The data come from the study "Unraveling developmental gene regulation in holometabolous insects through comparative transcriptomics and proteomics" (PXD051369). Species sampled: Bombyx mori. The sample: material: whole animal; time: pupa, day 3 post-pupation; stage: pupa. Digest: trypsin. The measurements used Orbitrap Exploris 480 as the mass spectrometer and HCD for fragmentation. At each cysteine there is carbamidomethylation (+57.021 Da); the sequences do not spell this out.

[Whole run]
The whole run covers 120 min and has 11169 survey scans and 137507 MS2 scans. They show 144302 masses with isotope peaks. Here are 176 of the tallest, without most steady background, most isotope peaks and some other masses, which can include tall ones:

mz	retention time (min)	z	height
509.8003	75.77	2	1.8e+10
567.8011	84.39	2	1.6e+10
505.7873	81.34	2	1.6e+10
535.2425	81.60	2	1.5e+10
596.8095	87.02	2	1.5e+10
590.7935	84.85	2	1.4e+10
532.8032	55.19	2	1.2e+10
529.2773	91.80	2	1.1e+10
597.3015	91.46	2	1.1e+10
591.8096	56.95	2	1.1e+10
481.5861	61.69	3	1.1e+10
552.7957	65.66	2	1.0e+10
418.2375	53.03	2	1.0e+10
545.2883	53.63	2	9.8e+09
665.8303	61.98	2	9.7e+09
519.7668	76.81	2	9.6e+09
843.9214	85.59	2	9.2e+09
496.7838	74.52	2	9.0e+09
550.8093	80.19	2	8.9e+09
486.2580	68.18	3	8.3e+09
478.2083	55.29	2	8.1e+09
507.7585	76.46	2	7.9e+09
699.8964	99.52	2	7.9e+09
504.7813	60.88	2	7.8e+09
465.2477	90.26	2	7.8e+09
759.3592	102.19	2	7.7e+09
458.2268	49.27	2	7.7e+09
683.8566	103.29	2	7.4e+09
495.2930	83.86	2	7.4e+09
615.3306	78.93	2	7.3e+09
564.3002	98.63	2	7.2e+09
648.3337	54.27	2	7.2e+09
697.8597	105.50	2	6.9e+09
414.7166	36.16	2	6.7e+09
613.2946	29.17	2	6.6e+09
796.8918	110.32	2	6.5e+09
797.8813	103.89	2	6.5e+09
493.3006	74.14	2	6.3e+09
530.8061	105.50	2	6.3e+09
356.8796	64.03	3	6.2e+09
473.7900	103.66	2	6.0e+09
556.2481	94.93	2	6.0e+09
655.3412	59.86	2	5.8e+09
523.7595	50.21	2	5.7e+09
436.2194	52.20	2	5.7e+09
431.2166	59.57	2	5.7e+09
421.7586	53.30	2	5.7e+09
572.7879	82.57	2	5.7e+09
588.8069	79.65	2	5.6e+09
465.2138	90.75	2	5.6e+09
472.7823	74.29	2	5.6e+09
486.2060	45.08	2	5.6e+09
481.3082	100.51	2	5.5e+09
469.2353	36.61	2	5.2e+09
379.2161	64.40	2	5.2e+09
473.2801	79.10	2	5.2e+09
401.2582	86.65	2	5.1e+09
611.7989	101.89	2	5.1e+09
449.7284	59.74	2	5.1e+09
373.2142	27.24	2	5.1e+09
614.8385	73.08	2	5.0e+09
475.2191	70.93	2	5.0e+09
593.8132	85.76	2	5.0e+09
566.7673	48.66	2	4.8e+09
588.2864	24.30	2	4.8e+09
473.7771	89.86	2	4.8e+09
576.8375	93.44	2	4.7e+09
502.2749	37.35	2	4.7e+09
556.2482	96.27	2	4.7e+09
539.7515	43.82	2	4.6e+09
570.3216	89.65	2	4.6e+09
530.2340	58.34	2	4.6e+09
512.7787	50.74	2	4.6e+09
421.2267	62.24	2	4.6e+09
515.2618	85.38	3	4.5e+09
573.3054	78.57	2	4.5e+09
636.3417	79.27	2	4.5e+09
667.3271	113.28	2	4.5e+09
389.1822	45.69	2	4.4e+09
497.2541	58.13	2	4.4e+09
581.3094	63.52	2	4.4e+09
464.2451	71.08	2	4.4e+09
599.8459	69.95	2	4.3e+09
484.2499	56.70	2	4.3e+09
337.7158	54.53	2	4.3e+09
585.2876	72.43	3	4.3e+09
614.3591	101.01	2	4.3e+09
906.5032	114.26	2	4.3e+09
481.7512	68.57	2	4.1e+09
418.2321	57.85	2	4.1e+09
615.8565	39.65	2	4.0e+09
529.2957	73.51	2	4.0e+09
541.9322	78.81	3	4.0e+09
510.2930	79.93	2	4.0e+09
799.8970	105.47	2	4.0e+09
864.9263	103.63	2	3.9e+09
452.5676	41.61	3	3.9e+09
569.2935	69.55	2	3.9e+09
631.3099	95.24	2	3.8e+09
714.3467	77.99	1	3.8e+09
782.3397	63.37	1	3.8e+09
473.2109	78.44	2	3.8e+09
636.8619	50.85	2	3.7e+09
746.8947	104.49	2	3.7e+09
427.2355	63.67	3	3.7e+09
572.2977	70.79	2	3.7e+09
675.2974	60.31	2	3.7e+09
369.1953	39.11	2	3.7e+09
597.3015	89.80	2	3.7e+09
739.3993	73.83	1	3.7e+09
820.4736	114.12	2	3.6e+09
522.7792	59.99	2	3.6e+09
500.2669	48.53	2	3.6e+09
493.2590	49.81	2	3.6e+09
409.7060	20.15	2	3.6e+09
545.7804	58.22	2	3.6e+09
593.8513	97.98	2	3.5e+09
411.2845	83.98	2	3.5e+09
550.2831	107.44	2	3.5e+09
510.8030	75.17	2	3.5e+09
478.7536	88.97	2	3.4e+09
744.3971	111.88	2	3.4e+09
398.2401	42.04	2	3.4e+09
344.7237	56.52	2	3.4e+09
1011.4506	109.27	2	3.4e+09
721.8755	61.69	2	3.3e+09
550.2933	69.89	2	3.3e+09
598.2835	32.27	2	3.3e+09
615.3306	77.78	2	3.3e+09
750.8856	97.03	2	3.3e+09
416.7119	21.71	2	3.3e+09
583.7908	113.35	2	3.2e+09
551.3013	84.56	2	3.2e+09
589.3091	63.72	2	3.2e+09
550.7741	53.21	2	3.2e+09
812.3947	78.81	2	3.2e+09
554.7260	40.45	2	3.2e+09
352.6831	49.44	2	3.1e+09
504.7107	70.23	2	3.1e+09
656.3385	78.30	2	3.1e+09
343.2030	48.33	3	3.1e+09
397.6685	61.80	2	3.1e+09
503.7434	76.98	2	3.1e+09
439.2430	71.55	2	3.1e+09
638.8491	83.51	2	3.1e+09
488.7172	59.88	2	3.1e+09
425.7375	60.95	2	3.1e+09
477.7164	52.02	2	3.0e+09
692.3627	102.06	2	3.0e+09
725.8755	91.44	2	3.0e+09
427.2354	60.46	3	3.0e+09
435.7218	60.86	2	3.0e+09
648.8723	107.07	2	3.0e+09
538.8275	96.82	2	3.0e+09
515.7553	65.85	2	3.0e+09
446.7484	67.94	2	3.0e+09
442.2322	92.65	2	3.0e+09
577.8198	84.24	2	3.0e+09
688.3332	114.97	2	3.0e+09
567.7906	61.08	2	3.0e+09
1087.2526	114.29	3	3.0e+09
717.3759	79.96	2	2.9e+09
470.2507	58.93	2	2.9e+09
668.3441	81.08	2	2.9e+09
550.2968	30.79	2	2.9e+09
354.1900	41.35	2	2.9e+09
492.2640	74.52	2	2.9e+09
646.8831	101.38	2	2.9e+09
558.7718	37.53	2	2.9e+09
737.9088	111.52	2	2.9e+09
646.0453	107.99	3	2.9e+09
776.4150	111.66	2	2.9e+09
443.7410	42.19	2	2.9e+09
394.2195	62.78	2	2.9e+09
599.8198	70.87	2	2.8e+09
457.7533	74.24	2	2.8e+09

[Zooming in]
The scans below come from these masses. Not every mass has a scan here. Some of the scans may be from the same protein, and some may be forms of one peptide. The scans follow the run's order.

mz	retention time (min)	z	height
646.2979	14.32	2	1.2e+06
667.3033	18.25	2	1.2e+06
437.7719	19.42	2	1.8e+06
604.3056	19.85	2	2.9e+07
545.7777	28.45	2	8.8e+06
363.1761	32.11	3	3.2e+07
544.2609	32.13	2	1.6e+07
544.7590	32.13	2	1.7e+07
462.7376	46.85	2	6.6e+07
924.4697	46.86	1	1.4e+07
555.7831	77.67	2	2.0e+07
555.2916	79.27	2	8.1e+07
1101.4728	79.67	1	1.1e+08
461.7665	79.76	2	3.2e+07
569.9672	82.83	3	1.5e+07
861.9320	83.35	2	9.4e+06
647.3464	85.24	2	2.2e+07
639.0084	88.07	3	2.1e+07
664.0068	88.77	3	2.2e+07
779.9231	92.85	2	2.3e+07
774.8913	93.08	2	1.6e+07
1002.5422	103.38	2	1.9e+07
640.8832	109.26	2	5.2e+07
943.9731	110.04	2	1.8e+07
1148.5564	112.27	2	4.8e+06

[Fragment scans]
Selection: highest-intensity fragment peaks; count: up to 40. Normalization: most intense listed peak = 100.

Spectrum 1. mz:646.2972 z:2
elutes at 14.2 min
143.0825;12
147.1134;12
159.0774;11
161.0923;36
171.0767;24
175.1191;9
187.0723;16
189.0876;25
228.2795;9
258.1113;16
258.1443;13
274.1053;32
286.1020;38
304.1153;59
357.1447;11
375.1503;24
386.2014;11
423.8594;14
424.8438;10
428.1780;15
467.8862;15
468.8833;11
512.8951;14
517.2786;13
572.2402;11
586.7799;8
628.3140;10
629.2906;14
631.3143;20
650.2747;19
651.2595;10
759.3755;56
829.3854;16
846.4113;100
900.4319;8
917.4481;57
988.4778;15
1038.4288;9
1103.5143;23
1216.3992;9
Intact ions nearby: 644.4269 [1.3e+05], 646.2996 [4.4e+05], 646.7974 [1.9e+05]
Labelled peaks: 143.0825 internal AA, 147.1134 y1, 159.0774 internal AS, 161.0923 a2, 171.0767 b2-H2O, 187.0723 internal DA, 189.0876 b2, 258.1113 internal DAA, 258.1443 y2-NH3, 274.1053 internal SDA, 286.1020 b3-H2O, 304.1153 b3, 357.1447 b4-H2O, 375.1503 b4, 386.2014 y3-NH3, 428.1780 b5-H2O, 517.2786 y4, 572.2402 b7-H2O, 631.3143 y5, 759.3755 y7, 829.3854 y8-NH3, 846.4113 y8, 900.4319 y9-NH3, 917.4481 y9, 988.4778 y10, 1103.5143 y11
Best match: TSDAASGANNQQK
Estimated confidence: 0.99
Source protein: Peptidase S1 domain-containing protein (A0A8R2R116)

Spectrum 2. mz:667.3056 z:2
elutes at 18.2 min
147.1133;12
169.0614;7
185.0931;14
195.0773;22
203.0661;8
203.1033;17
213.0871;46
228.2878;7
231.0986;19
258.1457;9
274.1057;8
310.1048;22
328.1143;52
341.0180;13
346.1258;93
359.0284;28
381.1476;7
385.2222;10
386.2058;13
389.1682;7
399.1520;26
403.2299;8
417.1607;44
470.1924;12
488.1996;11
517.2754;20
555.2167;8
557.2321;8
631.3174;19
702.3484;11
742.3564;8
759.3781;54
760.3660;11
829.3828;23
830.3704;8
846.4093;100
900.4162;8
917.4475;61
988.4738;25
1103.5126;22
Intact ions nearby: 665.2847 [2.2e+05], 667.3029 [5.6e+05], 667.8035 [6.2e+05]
Against scan 1, this peptide measures about 42.02 Da heavier. Recurring here: that scan's y1, y4, y5, y7, y8, y9 and y11. Shifted by that mass: that scan's b2 to 231.0986, b3 to 346.1258, b4 to 417.1607.
Labelled peaks: 147.1133 y1, 203.0661 internal SD, 203.1033 a2, 213.0871 b2-H2O, 231.0986 b2, 258.1457 y2-NH3, 274.1057 internal SDA, 328.1143 b3-H2O, 346.1258 b3, 385.2222 y3-H2O, 386.2058 y3-NH3, 389.1682 a4, 399.1520 b4-H2O, 403.2299 y3, 417.1607 b4, 470.1924 b5-H2O, 488.1996 b5, 517.2754 y4, 631.3174 y5, 702.3484 y6, 742.3564 y7-NH3, 759.3781 y7, 829.3828 y8-NH3, 846.4093 y8, 900.4162 y9-NH3, 917.4475 y9, 1103.5126 y11
Best match: (+42.01)-TSDAASGANNQQK
Estimated confidence: 0.85
Source protein: Peptidase S1 domain-containing protein (A0A8R2R116)

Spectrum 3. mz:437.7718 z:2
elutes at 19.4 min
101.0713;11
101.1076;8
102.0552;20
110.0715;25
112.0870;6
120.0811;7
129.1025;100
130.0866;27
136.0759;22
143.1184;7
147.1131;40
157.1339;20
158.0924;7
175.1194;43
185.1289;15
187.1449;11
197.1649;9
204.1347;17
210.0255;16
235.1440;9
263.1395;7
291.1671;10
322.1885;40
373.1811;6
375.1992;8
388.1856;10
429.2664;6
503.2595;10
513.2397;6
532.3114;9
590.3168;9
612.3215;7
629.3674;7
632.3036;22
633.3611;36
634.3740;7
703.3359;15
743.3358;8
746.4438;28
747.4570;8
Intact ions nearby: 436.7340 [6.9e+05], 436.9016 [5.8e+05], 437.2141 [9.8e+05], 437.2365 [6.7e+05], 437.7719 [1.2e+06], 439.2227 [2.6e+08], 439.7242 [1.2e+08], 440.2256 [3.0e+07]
Labelled peaks: 101.0713 imm. Q, 101.1076 a1, 129.1025 y1-H2O, 130.0866 y1-NH3, 147.1131 y1, 388.1856 internal TSQA, 429.2664 precursor-NH3++, 532.3114 y5, 629.3674 b6, 633.3611 y6, 746.4438 y7
Best match: KLTSQAVK
Estimated confidence: 0.99
Source protein: Eukaryotic translation initiation factor 2 subunit 1 (693063, Q4TTE0)

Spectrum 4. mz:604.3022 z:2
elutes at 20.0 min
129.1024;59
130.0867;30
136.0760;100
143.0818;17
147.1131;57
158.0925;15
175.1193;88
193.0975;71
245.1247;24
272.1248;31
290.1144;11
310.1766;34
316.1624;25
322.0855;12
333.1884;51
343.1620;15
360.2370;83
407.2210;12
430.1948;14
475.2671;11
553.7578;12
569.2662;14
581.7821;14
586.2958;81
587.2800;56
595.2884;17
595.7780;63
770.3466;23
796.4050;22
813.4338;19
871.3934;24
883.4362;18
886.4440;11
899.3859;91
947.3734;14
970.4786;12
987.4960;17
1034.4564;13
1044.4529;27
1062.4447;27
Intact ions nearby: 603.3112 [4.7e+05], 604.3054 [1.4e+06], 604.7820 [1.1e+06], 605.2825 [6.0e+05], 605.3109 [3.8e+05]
Labelled peaks: no assignments
Best match: unidentified

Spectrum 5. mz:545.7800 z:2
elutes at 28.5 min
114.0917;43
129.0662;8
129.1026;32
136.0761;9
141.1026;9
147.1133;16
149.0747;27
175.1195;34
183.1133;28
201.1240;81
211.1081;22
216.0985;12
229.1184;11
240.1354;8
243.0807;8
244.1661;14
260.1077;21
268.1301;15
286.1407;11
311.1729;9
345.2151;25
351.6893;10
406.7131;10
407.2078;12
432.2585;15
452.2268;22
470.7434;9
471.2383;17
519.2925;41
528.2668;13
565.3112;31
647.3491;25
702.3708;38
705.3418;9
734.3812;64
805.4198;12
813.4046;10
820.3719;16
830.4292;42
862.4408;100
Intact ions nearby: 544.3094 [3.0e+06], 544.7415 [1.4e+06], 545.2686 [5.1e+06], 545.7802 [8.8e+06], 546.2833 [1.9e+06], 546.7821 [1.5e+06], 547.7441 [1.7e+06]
Labelled peaks: 129.0662 internal GA, 175.1195 y1, 201.1240 a2, 211.1081 b2-H2O, 216.0985 internal SQ, 229.1184 b2, 268.1301 b3-H2O, 286.1407 b3, 432.2585 y4, 519.2925 y5, 647.3491 y6, 734.3812 y7, 805.4198 y8, 862.4408 y9
Best match: EVGASQSGSIR
Estimated confidence: 0.99
Source protein: Salivary secreted peptide (101739447, A0A8R1WG80)
Apparently also in the isolation window: MQQHINYR (2+, m/z 545.27): 260.1077 b2, 452.2268 y3, 565.3112 y4, 702.3708 y5, 830.4292 y6

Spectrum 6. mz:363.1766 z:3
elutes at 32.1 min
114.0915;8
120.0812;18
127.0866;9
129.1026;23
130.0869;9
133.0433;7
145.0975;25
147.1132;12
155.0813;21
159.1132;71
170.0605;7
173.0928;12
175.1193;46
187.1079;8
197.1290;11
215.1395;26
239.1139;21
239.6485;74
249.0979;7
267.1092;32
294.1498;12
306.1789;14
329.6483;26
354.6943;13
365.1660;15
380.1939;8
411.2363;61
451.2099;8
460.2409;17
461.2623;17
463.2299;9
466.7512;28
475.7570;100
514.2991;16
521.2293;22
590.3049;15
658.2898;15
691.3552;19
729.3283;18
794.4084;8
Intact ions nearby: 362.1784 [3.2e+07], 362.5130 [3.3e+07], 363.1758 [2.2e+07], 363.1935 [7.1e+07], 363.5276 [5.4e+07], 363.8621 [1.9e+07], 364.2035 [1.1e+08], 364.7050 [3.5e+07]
Labelled peaks: 133.0433 imm. C(cam), 159.1132 a2, 175.1193 y1, 187.1079 b2, 329.6483 y4++, 365.1660 y5++, 451.2099 y7++, 521.2293 y3, 658.2898 y4, 729.3283 y5
Best match: SVTAAHCWR
Estimated confidence: 0.99
Source protein: Peptidase S1 domain-containing protein (A0A8R2R116)

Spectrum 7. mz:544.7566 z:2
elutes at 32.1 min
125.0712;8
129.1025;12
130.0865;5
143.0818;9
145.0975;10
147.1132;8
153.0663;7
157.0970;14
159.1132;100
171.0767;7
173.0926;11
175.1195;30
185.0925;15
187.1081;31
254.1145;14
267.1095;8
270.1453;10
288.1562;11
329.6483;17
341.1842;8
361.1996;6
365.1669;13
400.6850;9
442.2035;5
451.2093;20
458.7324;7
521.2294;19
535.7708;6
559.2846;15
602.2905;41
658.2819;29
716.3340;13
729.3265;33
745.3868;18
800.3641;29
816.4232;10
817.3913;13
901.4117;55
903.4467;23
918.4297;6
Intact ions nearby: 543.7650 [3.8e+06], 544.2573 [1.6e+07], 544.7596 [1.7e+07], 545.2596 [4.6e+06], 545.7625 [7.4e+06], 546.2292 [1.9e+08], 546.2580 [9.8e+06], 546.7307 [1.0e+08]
Labelled peaks: 143.0818 internal AA, 145.0975 internal TA-CO, 159.1132 a2, 173.0926 internal TA, 175.1195 y1, 187.1081 b2, 270.1453 b3-H2O, 288.1562 b3, 329.6483 y4++, 341.1842 b4-H2O, 361.1996 y2, 365.1669 y5++, 400.6850 y6++, 442.2035 y7-H2O++, 451.2093 y7++, 521.2294 y3, 729.3265 y5, 800.3641 y6, 901.4117 y7
Best match: SVTAAHCWR at M+1
Estimated confidence: 0.90
Source protein: Peptidase S1 domain-containing protein (A0A8R2R116)

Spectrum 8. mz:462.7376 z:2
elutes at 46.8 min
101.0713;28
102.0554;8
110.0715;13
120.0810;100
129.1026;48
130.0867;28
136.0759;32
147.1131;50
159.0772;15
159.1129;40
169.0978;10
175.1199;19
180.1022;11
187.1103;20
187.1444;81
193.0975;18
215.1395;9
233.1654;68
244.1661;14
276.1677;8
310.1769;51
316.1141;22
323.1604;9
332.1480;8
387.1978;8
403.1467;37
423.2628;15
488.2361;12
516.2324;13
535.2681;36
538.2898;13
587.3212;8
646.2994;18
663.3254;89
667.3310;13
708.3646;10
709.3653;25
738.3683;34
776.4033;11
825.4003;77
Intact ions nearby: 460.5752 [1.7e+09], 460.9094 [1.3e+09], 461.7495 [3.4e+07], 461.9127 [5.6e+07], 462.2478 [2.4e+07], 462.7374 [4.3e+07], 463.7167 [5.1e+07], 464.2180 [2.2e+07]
Labelled peaks: 102.0554 imm. E, 129.1026 y1-H2O, 130.0867 y1-NH3, 136.0759 imm. Y, 147.1131 y1, 159.1129 a2, 169.0978 b2-H2O, 187.1103 b2, 310.1769 y2, 316.1141 internal AED, 403.1467 internal SAED, 423.2628 y3, 538.2898 y4, 667.3310 y5, 738.3683 y6, 825.4003 y7
Best match: VSAEDIYK
Estimated confidence: 0.99
Source protein: Eukaryotic translation initiation factor 2 subunit 1 (693063, Q4TTE0)

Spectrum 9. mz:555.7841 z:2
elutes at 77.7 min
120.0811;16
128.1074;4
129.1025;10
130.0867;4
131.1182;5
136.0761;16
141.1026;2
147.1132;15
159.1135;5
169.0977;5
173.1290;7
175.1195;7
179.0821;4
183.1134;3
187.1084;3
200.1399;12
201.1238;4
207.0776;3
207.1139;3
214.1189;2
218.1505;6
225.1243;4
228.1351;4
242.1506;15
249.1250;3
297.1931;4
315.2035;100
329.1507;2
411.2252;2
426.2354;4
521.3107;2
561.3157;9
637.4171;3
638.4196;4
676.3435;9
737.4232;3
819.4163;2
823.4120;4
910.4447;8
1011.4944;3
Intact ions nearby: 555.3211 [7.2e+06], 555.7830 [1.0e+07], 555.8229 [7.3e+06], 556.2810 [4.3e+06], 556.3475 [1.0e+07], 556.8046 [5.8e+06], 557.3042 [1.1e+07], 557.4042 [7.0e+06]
Labelled peaks: 120.0811 imm. F, 173.1290 a2, 175.1195 y1, 183.1134 b2-H2O, 201.1238 b2, 561.3157 y4, 676.3435 y5, 823.4120 y6, 910.4447 y7, 1011.4944 y8
Best match: VTSFN(+0.98)SWIR
Estimated confidence: 0.99
Source protein: Peptidase S1 domain-containing protein (A0A8R2R116)

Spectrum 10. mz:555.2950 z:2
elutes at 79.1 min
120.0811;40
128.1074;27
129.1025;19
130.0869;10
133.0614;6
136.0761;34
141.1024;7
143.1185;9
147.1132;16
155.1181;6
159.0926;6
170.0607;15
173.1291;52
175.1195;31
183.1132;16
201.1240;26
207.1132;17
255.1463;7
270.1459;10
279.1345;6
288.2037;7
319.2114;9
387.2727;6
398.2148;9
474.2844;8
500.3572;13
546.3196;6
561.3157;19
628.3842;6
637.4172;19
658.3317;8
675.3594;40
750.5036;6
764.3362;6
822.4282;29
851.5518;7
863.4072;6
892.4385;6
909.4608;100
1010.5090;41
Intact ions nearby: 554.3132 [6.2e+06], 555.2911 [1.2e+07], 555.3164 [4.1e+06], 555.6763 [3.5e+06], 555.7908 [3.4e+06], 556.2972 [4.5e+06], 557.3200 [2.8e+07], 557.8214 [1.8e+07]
Against scan 9, the neutral mass is about 0.98 Da lighter. Shared peaks include that scan's b2, y1 and y4. Moved by the same mass: scan 9's y5 to 675.3594, y6 to 822.4282, y7 to 909.4608, y8 to 1010.5090.
Labelled peaks: 120.0811 imm. F, 159.0926 imm. W, 173.1291 a2, 175.1195 y1, 183.1132 b2-H2O, 201.1240 b2, 270.1459 b3-H2O, 288.2037 y2, 474.2844 y3, 561.3157 y4, 658.3317 y5-NH3, 675.3594 y5, 822.4282 y6, 892.4385 y7-NH3, 909.4608 y7, 1010.5090 y8
Best match: VTSFNSWIR
Estimated confidence: 0.90
Source protein: Peptidase S1 domain-containing protein (A0A8R2R116)

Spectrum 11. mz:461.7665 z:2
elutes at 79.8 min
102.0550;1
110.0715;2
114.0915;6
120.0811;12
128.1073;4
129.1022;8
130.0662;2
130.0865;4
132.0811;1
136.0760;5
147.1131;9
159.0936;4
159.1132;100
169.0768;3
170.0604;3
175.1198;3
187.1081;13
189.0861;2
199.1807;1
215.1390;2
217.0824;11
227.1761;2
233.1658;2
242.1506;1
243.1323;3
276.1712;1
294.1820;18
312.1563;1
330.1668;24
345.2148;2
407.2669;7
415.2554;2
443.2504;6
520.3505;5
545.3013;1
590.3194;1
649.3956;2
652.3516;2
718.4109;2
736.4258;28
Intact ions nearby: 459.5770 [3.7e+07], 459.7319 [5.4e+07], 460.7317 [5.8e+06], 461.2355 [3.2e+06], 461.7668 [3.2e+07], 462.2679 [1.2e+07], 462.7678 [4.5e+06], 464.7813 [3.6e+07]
Labelled peaks: 102.0550 imm. E, 120.0811 imm. F, 129.1022 y1-H2O, 130.0865 y1-NH3, 147.1131 y1, 159.1132 a2, 187.1081 b2, 189.0861 internal SE-CO, 199.1807 internal LL-CO, 215.1390 internal EL-CO, 217.0824 internal SE, 227.1761 internal LL, 243.1323 internal EL, 276.1712 y2-H2O, 294.1820 y2, 312.1563 internal SEL-H2O, 330.1668 internal SEL, 407.2669 y3, 443.2504 internal SELL, 520.3505 y4, 649.3956 y5, 718.4109 y6-H2O, 736.4258 y6
Best match: SVSELLFK
Estimated confidence: 0.99
Source protein: Protein-serine/threonine kinase (B0LL83)

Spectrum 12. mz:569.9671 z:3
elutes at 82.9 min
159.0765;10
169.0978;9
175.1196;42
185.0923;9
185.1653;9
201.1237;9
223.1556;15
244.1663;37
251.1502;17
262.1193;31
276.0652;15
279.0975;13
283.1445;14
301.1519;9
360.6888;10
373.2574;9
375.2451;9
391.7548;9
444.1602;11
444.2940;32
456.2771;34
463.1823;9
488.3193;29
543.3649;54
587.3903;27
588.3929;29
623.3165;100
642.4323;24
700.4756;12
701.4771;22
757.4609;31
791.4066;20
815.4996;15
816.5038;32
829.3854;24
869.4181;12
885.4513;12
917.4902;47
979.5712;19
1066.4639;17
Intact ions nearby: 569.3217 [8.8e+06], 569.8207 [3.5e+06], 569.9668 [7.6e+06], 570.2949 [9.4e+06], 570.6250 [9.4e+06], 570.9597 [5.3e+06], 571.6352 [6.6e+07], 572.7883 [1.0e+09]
Labelled peaks: 169.0978 internal PA, 175.1196 y1, 201.1237 internal SI, 223.1556 a2, 251.1502 b2, 276.0652 internal CD, 360.6888 b7++, 373.2574 y3, 444.2940 y4, 543.3649 y5, 623.3165 b6, 642.4323 y6, 757.4609 y7, 791.4066 b8, 917.4902 y8, 1066.4639 b10
Best match: HIGSIDPACDVVAVVR
Estimated confidence: 0.99
Source protein: Protein-serine/threonine kinase (B0LL83)

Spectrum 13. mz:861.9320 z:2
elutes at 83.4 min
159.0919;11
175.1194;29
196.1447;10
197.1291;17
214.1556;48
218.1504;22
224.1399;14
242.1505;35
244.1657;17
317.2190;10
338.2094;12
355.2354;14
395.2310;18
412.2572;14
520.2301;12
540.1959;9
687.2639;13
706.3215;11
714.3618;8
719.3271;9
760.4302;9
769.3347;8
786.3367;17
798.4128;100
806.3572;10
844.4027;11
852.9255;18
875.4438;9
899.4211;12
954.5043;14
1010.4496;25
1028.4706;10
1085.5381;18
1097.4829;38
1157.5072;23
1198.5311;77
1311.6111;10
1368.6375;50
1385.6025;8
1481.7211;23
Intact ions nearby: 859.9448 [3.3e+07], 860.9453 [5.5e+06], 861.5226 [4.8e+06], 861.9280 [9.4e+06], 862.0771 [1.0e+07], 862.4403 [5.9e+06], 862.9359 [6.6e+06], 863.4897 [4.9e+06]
Labelled peaks: 175.1194 y1, 214.1556 a2, 224.1399 b2-H2O, 242.1505 b2, 338.2094 b3-NH3, 355.2354 b3, 395.2310 b4-NH3, 412.2572 b4, 520.2301 y4, 719.3271 y6, 806.3572 y7, 852.9255 precursor-H2O++, 1010.4496 y9, 1097.4829 y10, 1198.5311 y11, 1311.6111 y12, 1368.6375 y13, 1481.7211 y14
Best match: QLIGITSFGSAQGCQR
Estimated confidence: 0.99
Source protein: a variant or close relative of Peptidase S1 domain-containing protein (A0A8R2R116)

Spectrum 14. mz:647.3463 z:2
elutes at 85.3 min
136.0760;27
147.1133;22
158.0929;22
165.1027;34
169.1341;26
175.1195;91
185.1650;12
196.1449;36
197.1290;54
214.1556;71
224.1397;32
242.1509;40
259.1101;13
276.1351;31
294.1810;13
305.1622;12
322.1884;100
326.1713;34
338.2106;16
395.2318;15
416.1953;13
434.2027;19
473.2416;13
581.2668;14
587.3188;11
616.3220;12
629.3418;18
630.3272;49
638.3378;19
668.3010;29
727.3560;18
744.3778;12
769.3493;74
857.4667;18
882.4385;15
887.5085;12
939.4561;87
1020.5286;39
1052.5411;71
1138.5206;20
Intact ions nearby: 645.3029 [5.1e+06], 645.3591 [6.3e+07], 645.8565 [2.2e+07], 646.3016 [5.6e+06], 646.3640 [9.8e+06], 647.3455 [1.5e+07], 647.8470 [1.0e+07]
Labelled peaks: 158.0929 y1-NH3, 175.1195 y1, 214.1556 a2, 224.1397 b2-H2O, 242.1509 b2, 338.2106 b3-NH3, 395.2318 b4-NH3, 434.2027 y4, 581.2668 y5, 638.3378 precursor-H2O++, 668.3010 y6, 769.3493 y7, 882.4385 y8, 939.4561 y9, 1052.5411 y10
Best match: QLIGITSFGSDR
Estimated confidence: 0.99
Source protein: Peptidase S1 domain-containing protein (A0A8R2R116)

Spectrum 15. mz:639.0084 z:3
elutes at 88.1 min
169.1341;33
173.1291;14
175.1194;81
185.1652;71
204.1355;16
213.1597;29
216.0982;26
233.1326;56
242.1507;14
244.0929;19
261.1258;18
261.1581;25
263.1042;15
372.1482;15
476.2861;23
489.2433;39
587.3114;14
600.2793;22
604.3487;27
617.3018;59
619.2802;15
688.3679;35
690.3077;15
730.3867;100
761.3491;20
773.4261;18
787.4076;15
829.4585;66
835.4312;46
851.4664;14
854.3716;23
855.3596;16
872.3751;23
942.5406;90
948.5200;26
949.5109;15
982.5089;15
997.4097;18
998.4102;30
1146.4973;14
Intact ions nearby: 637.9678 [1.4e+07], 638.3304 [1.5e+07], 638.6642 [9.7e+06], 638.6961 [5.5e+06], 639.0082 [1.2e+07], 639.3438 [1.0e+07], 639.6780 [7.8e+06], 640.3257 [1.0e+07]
Labelled peaks: 204.1355 y2, 233.1326 a2, 261.1258 b2, 261.1581 y3, 688.3679 y7, 835.4312 y8, 948.5200 y9, 949.5109 b8-H2O
Best match: M(+15.99)LINQHTLLFGEQLGGK
Estimated confidence: 0.90
Source protein: Protein-serine/threonine kinase (B0LL83)

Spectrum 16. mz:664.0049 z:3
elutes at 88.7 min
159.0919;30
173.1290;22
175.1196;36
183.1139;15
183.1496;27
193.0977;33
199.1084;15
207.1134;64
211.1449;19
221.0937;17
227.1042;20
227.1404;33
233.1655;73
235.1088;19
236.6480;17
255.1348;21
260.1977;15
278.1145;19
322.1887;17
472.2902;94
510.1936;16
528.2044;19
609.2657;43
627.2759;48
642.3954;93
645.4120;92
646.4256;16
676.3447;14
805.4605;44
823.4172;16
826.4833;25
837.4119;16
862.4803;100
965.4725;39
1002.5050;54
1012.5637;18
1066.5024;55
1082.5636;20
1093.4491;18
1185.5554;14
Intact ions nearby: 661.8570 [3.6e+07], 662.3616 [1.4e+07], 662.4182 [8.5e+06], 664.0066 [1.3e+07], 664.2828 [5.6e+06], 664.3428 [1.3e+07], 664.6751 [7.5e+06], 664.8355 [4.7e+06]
Labelled peaks: 175.1196 y1, 183.1496 internal PL-CO, 193.0977 internal GY-CO, 211.1449 internal PL, 221.0937 internal GY, 236.6480 y4++, 278.1145 internal GYG, 472.2902 y4, 510.1936 b5-H2O, 528.2044 b5, 609.2657 b6-H2O, 627.2759 b6, 642.3954 y6, 805.4605 y7, 837.4119 b8, 862.4803 y8, 965.4725 b10, 1082.5636 y10, 1185.5554 b12
Best match: SDSHTVPLAGYGYGLPISR
Estimated confidence: 0.99
Source protein: Protein-serine/threonine kinase (B0LL83)

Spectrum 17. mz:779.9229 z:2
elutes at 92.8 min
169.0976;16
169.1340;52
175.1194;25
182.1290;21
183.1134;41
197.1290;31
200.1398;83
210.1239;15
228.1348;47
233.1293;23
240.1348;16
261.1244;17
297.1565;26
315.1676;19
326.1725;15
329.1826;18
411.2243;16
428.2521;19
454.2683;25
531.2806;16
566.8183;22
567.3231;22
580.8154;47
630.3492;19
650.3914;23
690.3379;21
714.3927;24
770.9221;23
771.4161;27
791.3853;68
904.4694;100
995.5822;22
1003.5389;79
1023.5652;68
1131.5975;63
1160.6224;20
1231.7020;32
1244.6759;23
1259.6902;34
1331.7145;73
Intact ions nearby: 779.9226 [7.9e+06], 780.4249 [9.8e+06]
Labelled peaks: 175.1194 y1, 200.1398 a2, 210.1239 b2-H2O, 228.1348 b2, 297.1565 b3-H2O, 315.1676 b3, 329.1826 internal SLQ, 411.2243 b4-NH3, 428.2521 b4, 690.3379 y6, 770.9221 precursor-H2O++, 771.4161 precursor-NH3++, 791.3853 y7, 904.4694 y8, 1003.5389 y9, 1131.5975 y10, 1244.6759 y11, 1331.7145 y12
Best match: QVSLQVITNAVCAR
Estimated confidence: 0.99
Source protein: Peptidase S1 domain-containing protein (A0A8R2R116)

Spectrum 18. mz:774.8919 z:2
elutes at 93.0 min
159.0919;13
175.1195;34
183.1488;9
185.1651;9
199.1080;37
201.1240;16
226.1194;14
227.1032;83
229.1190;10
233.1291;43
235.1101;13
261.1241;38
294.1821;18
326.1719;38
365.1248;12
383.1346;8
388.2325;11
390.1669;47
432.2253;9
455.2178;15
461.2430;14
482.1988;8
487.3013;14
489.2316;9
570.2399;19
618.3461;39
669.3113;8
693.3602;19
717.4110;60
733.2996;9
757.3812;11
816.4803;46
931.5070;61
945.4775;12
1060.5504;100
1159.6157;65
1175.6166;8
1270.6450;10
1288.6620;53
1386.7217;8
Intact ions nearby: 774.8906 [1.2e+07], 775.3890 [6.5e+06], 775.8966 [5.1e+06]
Labelled peaks: 175.1195 y1, 199.1080 internal PE-CO, 201.1240 internal EV-CO, 227.1032 internal PE, 229.1190 internal EV, 233.1291 a2, 261.1241 b2, 326.1719 internal PEV, 388.2325 y3, 390.1669 b3, 455.2178 internal PEVE, 461.2430 a4, 487.3013 y4, 489.2316 b4, 570.2399 internal PEVED, 618.3461 y5, 669.3113 internal PEVEDV, 693.3602 y12++, 717.4110 y6, 816.4803 y7, 931.5070 y8, 1060.5504 y9, 1159.6157 y10, 1270.6450 y11-H2O, 1288.6620 y11
Best match: YPEVEDVVMVNVR
Estimated confidence: 0.99
Source protein: Eukaryotic translation initiation factor 2 subunit 1 (693063, Q4TTE0)

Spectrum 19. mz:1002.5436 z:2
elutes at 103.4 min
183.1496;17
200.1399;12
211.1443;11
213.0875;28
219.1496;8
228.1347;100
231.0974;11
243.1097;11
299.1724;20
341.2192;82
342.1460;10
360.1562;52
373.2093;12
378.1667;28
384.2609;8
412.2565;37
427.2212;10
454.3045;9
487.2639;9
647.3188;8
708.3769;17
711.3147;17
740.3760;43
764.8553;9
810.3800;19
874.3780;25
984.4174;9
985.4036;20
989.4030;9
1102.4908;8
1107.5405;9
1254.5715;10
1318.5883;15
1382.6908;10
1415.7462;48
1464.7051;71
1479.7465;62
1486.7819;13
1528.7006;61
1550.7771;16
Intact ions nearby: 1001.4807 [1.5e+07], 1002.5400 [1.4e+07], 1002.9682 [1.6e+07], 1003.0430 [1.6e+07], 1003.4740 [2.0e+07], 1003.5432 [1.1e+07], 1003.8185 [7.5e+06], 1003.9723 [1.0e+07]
Labelled peaks: 200.1399 a2, 228.1347 b2, 341.2192 b3, 373.2093 y3, 412.2565 internal NLIA, 454.3045 b4, 708.3769 y13-CH4SO++, 740.3760 y13++, 1382.6908 y12, 1415.7462 y13-CH4SO, 1479.7465 y13, 1486.7819 y14-CH4SO, 1550.7771 y14
Best match: INLIAPPLYVM(+15.99)TTSTPEK
Estimated confidence: 0.90
Source protein: Eukaryotic translation initiation factor 2 subunit 1 (693063, Q4TTE0)
Apparently also in the isolation window: ETFVPLTDIDYPYM(+15.99)RE (2+, m/z 1002.97): 231.0974 b2, 378.1667 b3, 711.3147 y5, 874.3780 y6, 989.4030 y7, 1102.4908 y8, 1528.7006 y12

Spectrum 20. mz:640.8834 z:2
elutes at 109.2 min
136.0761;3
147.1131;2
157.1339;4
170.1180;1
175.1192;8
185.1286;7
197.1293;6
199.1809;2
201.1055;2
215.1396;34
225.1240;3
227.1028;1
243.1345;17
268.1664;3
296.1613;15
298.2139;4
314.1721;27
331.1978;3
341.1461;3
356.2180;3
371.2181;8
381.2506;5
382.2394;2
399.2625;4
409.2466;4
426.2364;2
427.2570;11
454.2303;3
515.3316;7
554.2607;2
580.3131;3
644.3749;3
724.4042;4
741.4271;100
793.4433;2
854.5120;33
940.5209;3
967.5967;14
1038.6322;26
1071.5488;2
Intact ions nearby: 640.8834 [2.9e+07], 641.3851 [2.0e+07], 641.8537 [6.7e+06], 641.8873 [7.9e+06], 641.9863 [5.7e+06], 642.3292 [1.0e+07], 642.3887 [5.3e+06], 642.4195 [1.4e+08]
Labelled peaks: 157.1339 internal IA-CO, 175.1192 y1, 185.1286 internal IA, 215.1396 a2, 225.1240 b2-H2O, 227.1028 internal PE, 243.1345 b2, 296.1613 b3-H2O, 298.2139 internal IAL, 314.1721 b3, 341.1461 internal PEN, 371.2181 y6++, 399.2625 a4, 409.2466 b4-H2O, 427.2570 b4, 454.2303 internal LPEN, 515.3316 y4, 644.3749 y5, 724.4042 y6-NH3, 741.4271 y6, 854.5120 y7, 967.5967 y8, 1038.6322 y9
Best match: EIALLPENLLR
Estimated confidence: 0.99
Source protein: Protein-serine/threonine kinase (B0LL83)

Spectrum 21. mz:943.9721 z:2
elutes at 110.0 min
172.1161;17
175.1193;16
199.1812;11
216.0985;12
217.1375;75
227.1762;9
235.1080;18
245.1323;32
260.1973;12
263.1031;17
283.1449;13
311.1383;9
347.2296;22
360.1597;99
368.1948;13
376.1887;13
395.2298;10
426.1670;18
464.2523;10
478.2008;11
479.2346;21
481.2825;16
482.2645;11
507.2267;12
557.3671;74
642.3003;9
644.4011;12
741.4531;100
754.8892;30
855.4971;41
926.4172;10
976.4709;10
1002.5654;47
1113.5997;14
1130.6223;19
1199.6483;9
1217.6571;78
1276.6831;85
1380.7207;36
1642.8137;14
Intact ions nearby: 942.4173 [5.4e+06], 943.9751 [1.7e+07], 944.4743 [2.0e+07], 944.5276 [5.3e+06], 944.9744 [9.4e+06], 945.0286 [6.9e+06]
Labelled peaks: 216.0985 internal SQ, 217.1375 a2, 235.1080 internal DF-CO, 245.1323 b2, 260.1973 y2, 263.1031 internal DF, 283.1449 internal FY-CO, 311.1383 internal FY, 347.2296 y3, 360.1597 b3, 376.1887 internal LDF, 395.2298 internal PSPL, 426.1670 internal DFY, 479.2346 a4, 482.2645 internal PSPLS, 507.2267 b4, 557.3671 y5, 644.4011 y6, 741.4531 y7, 855.4971 y8, 1002.5654 y9, 1113.5997 y10-NH3, 1130.6223 y10, 1199.6483 y11-H2O, 1217.6571 y11, 1380.7207 y12, 1642.8137 y14
Best match: MLDFYSQFNPSPLSIK
Estimated confidence: 0.99
Source protein: Protein-serine/threonine kinase (B0LL83)

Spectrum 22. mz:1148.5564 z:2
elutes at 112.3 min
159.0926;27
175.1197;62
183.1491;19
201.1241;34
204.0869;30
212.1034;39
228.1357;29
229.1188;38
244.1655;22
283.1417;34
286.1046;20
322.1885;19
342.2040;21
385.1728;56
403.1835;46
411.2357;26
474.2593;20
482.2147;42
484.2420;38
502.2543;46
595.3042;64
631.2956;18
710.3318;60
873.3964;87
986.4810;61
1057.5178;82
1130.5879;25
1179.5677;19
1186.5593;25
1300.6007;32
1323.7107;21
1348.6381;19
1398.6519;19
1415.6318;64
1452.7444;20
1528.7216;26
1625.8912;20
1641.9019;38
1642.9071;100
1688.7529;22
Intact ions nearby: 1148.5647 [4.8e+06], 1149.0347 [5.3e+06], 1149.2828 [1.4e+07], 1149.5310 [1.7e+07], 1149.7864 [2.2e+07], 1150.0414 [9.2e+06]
Labelled peaks: 159.0926 imm. W, 175.1197 y1, 201.1241 a2, 229.1188 b2, 342.2040 b3, 1179.5677 y11
Best match: IN(+0.98)LASGNNNFAGTWAWAAGFGR
Estimated confidence: 0.30
Alternatives: INLASGNNNFAGTWAWAAGFGR at M+1, 0.05
Source protein: Peptidase S1 domain-containing protein (A0A8R2R116), if the peptide is right

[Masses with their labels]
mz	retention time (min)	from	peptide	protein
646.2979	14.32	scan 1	TSDAASGANNQQK	Peptidase S1 domain-containing protein (A0A8R2R116)
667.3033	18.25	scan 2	(+42.01)-TSDAASGANNQQK	Peptidase S1 domain-containing protein (A0A8R2R116)
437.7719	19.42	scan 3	KLTSQAVK	Eukaryotic translation initiation factor 2 subunit 1 (Q4TTE0)
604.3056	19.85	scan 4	unassigned	-
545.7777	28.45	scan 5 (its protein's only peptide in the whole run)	EVGASQSGSIR	Salivary secreted peptide (A0A8R1WG80) (rests on one peptide)
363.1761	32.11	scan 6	SVTAAHCWR	Peptidase S1 domain-containing protein (A0A8R2R116)
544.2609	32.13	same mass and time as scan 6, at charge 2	SVTAAHCWR	Peptidase S1 domain-containing protein (A0A8R2R116)
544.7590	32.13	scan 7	SVTAAHCWR at M+1	Peptidase S1 domain-containing protein (A0A8R2R116)
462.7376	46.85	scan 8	VSAEDIYK	Eukaryotic translation initiation factor 2 subunit 1 (Q4TTE0)
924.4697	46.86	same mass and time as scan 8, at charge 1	VSAEDIYK	Eukaryotic translation initiation factor 2 subunit 1 (Q4TTE0)
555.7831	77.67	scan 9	VTSFN(+0.98)SWIR	Peptidase S1 domain-containing protein (A0A8R2R116)
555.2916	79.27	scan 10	VTSFNSWIR	Peptidase S1 domain-containing protein (A0A8R2R116)
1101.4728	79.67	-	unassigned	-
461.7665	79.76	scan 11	SVSELLFK	Protein-serine/threonine kinase (B0LL83)
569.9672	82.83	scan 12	HIGSIDPACDVVAVVR	Protein-serine/threonine kinase (B0LL83)
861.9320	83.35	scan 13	QLIGITSFGSAQGCQR	a variant or close relative of Peptidase S1 domain-containing protein (A0A8R2R116)
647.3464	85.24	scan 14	QLIGITSFGSDR	Peptidase S1 domain-containing protein (A0A8R2R116)
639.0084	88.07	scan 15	M(+15.99)LINQHTLLFGEQLGGK	Protein-serine/threonine kinase (B0LL83)
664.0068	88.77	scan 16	SDSHTVPLAGYGYGLPISR	Protein-serine/threonine kinase (B0LL83)
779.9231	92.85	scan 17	QVSLQVITNAVCAR	Peptidase S1 domain-containing protein (A0A8R2R116)
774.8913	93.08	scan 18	YPEVEDVVMVNVR	Eukaryotic translation initiation factor 2 subunit 1 (Q4TTE0)
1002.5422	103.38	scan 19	INLIAPPLYVM(+15.99)TTSTPEK	Eukaryotic translation initiation factor 2 subunit 1 (Q4TTE0)
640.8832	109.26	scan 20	EIALLPENLLR	Protein-serine/threonine kinase (B0LL83)
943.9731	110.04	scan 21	MLDFYSQFNPSPLSIK	Protein-serine/threonine kinase (B0LL83)
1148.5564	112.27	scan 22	IN(+0.98)LASGNNNFAGTWAWAAGFGR (only a guess)	Peptidase S1 domain-containing protein (A0A8R2R116), if the peptide is right

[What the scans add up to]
- Scans 1, 2, 6, 7, 9, 10, 13, 14 and 17: 6 peptides of Peptidase S1 domain-containing protein (A0A8R2R116) or of its close relatives. Scan 22 may belong here too.
- Scans 3, 8, 18 and 19: 4 peptides of Eukaryotic translation initiation factor 2 subunit 1 (693063, Q4TTE0). These scans cover residues 12-24, 89-96, 181-188 and 225-242 of its 332 residues.
- Scans 11, 12, 15, 16, 20 and 21: 6 peptides of Protein-serine/threonine kinase (B0LL83). These scans cover residues 14-29, 61-71, 160-176, 189-204, 297-304 and 316-334 of its 417 residues.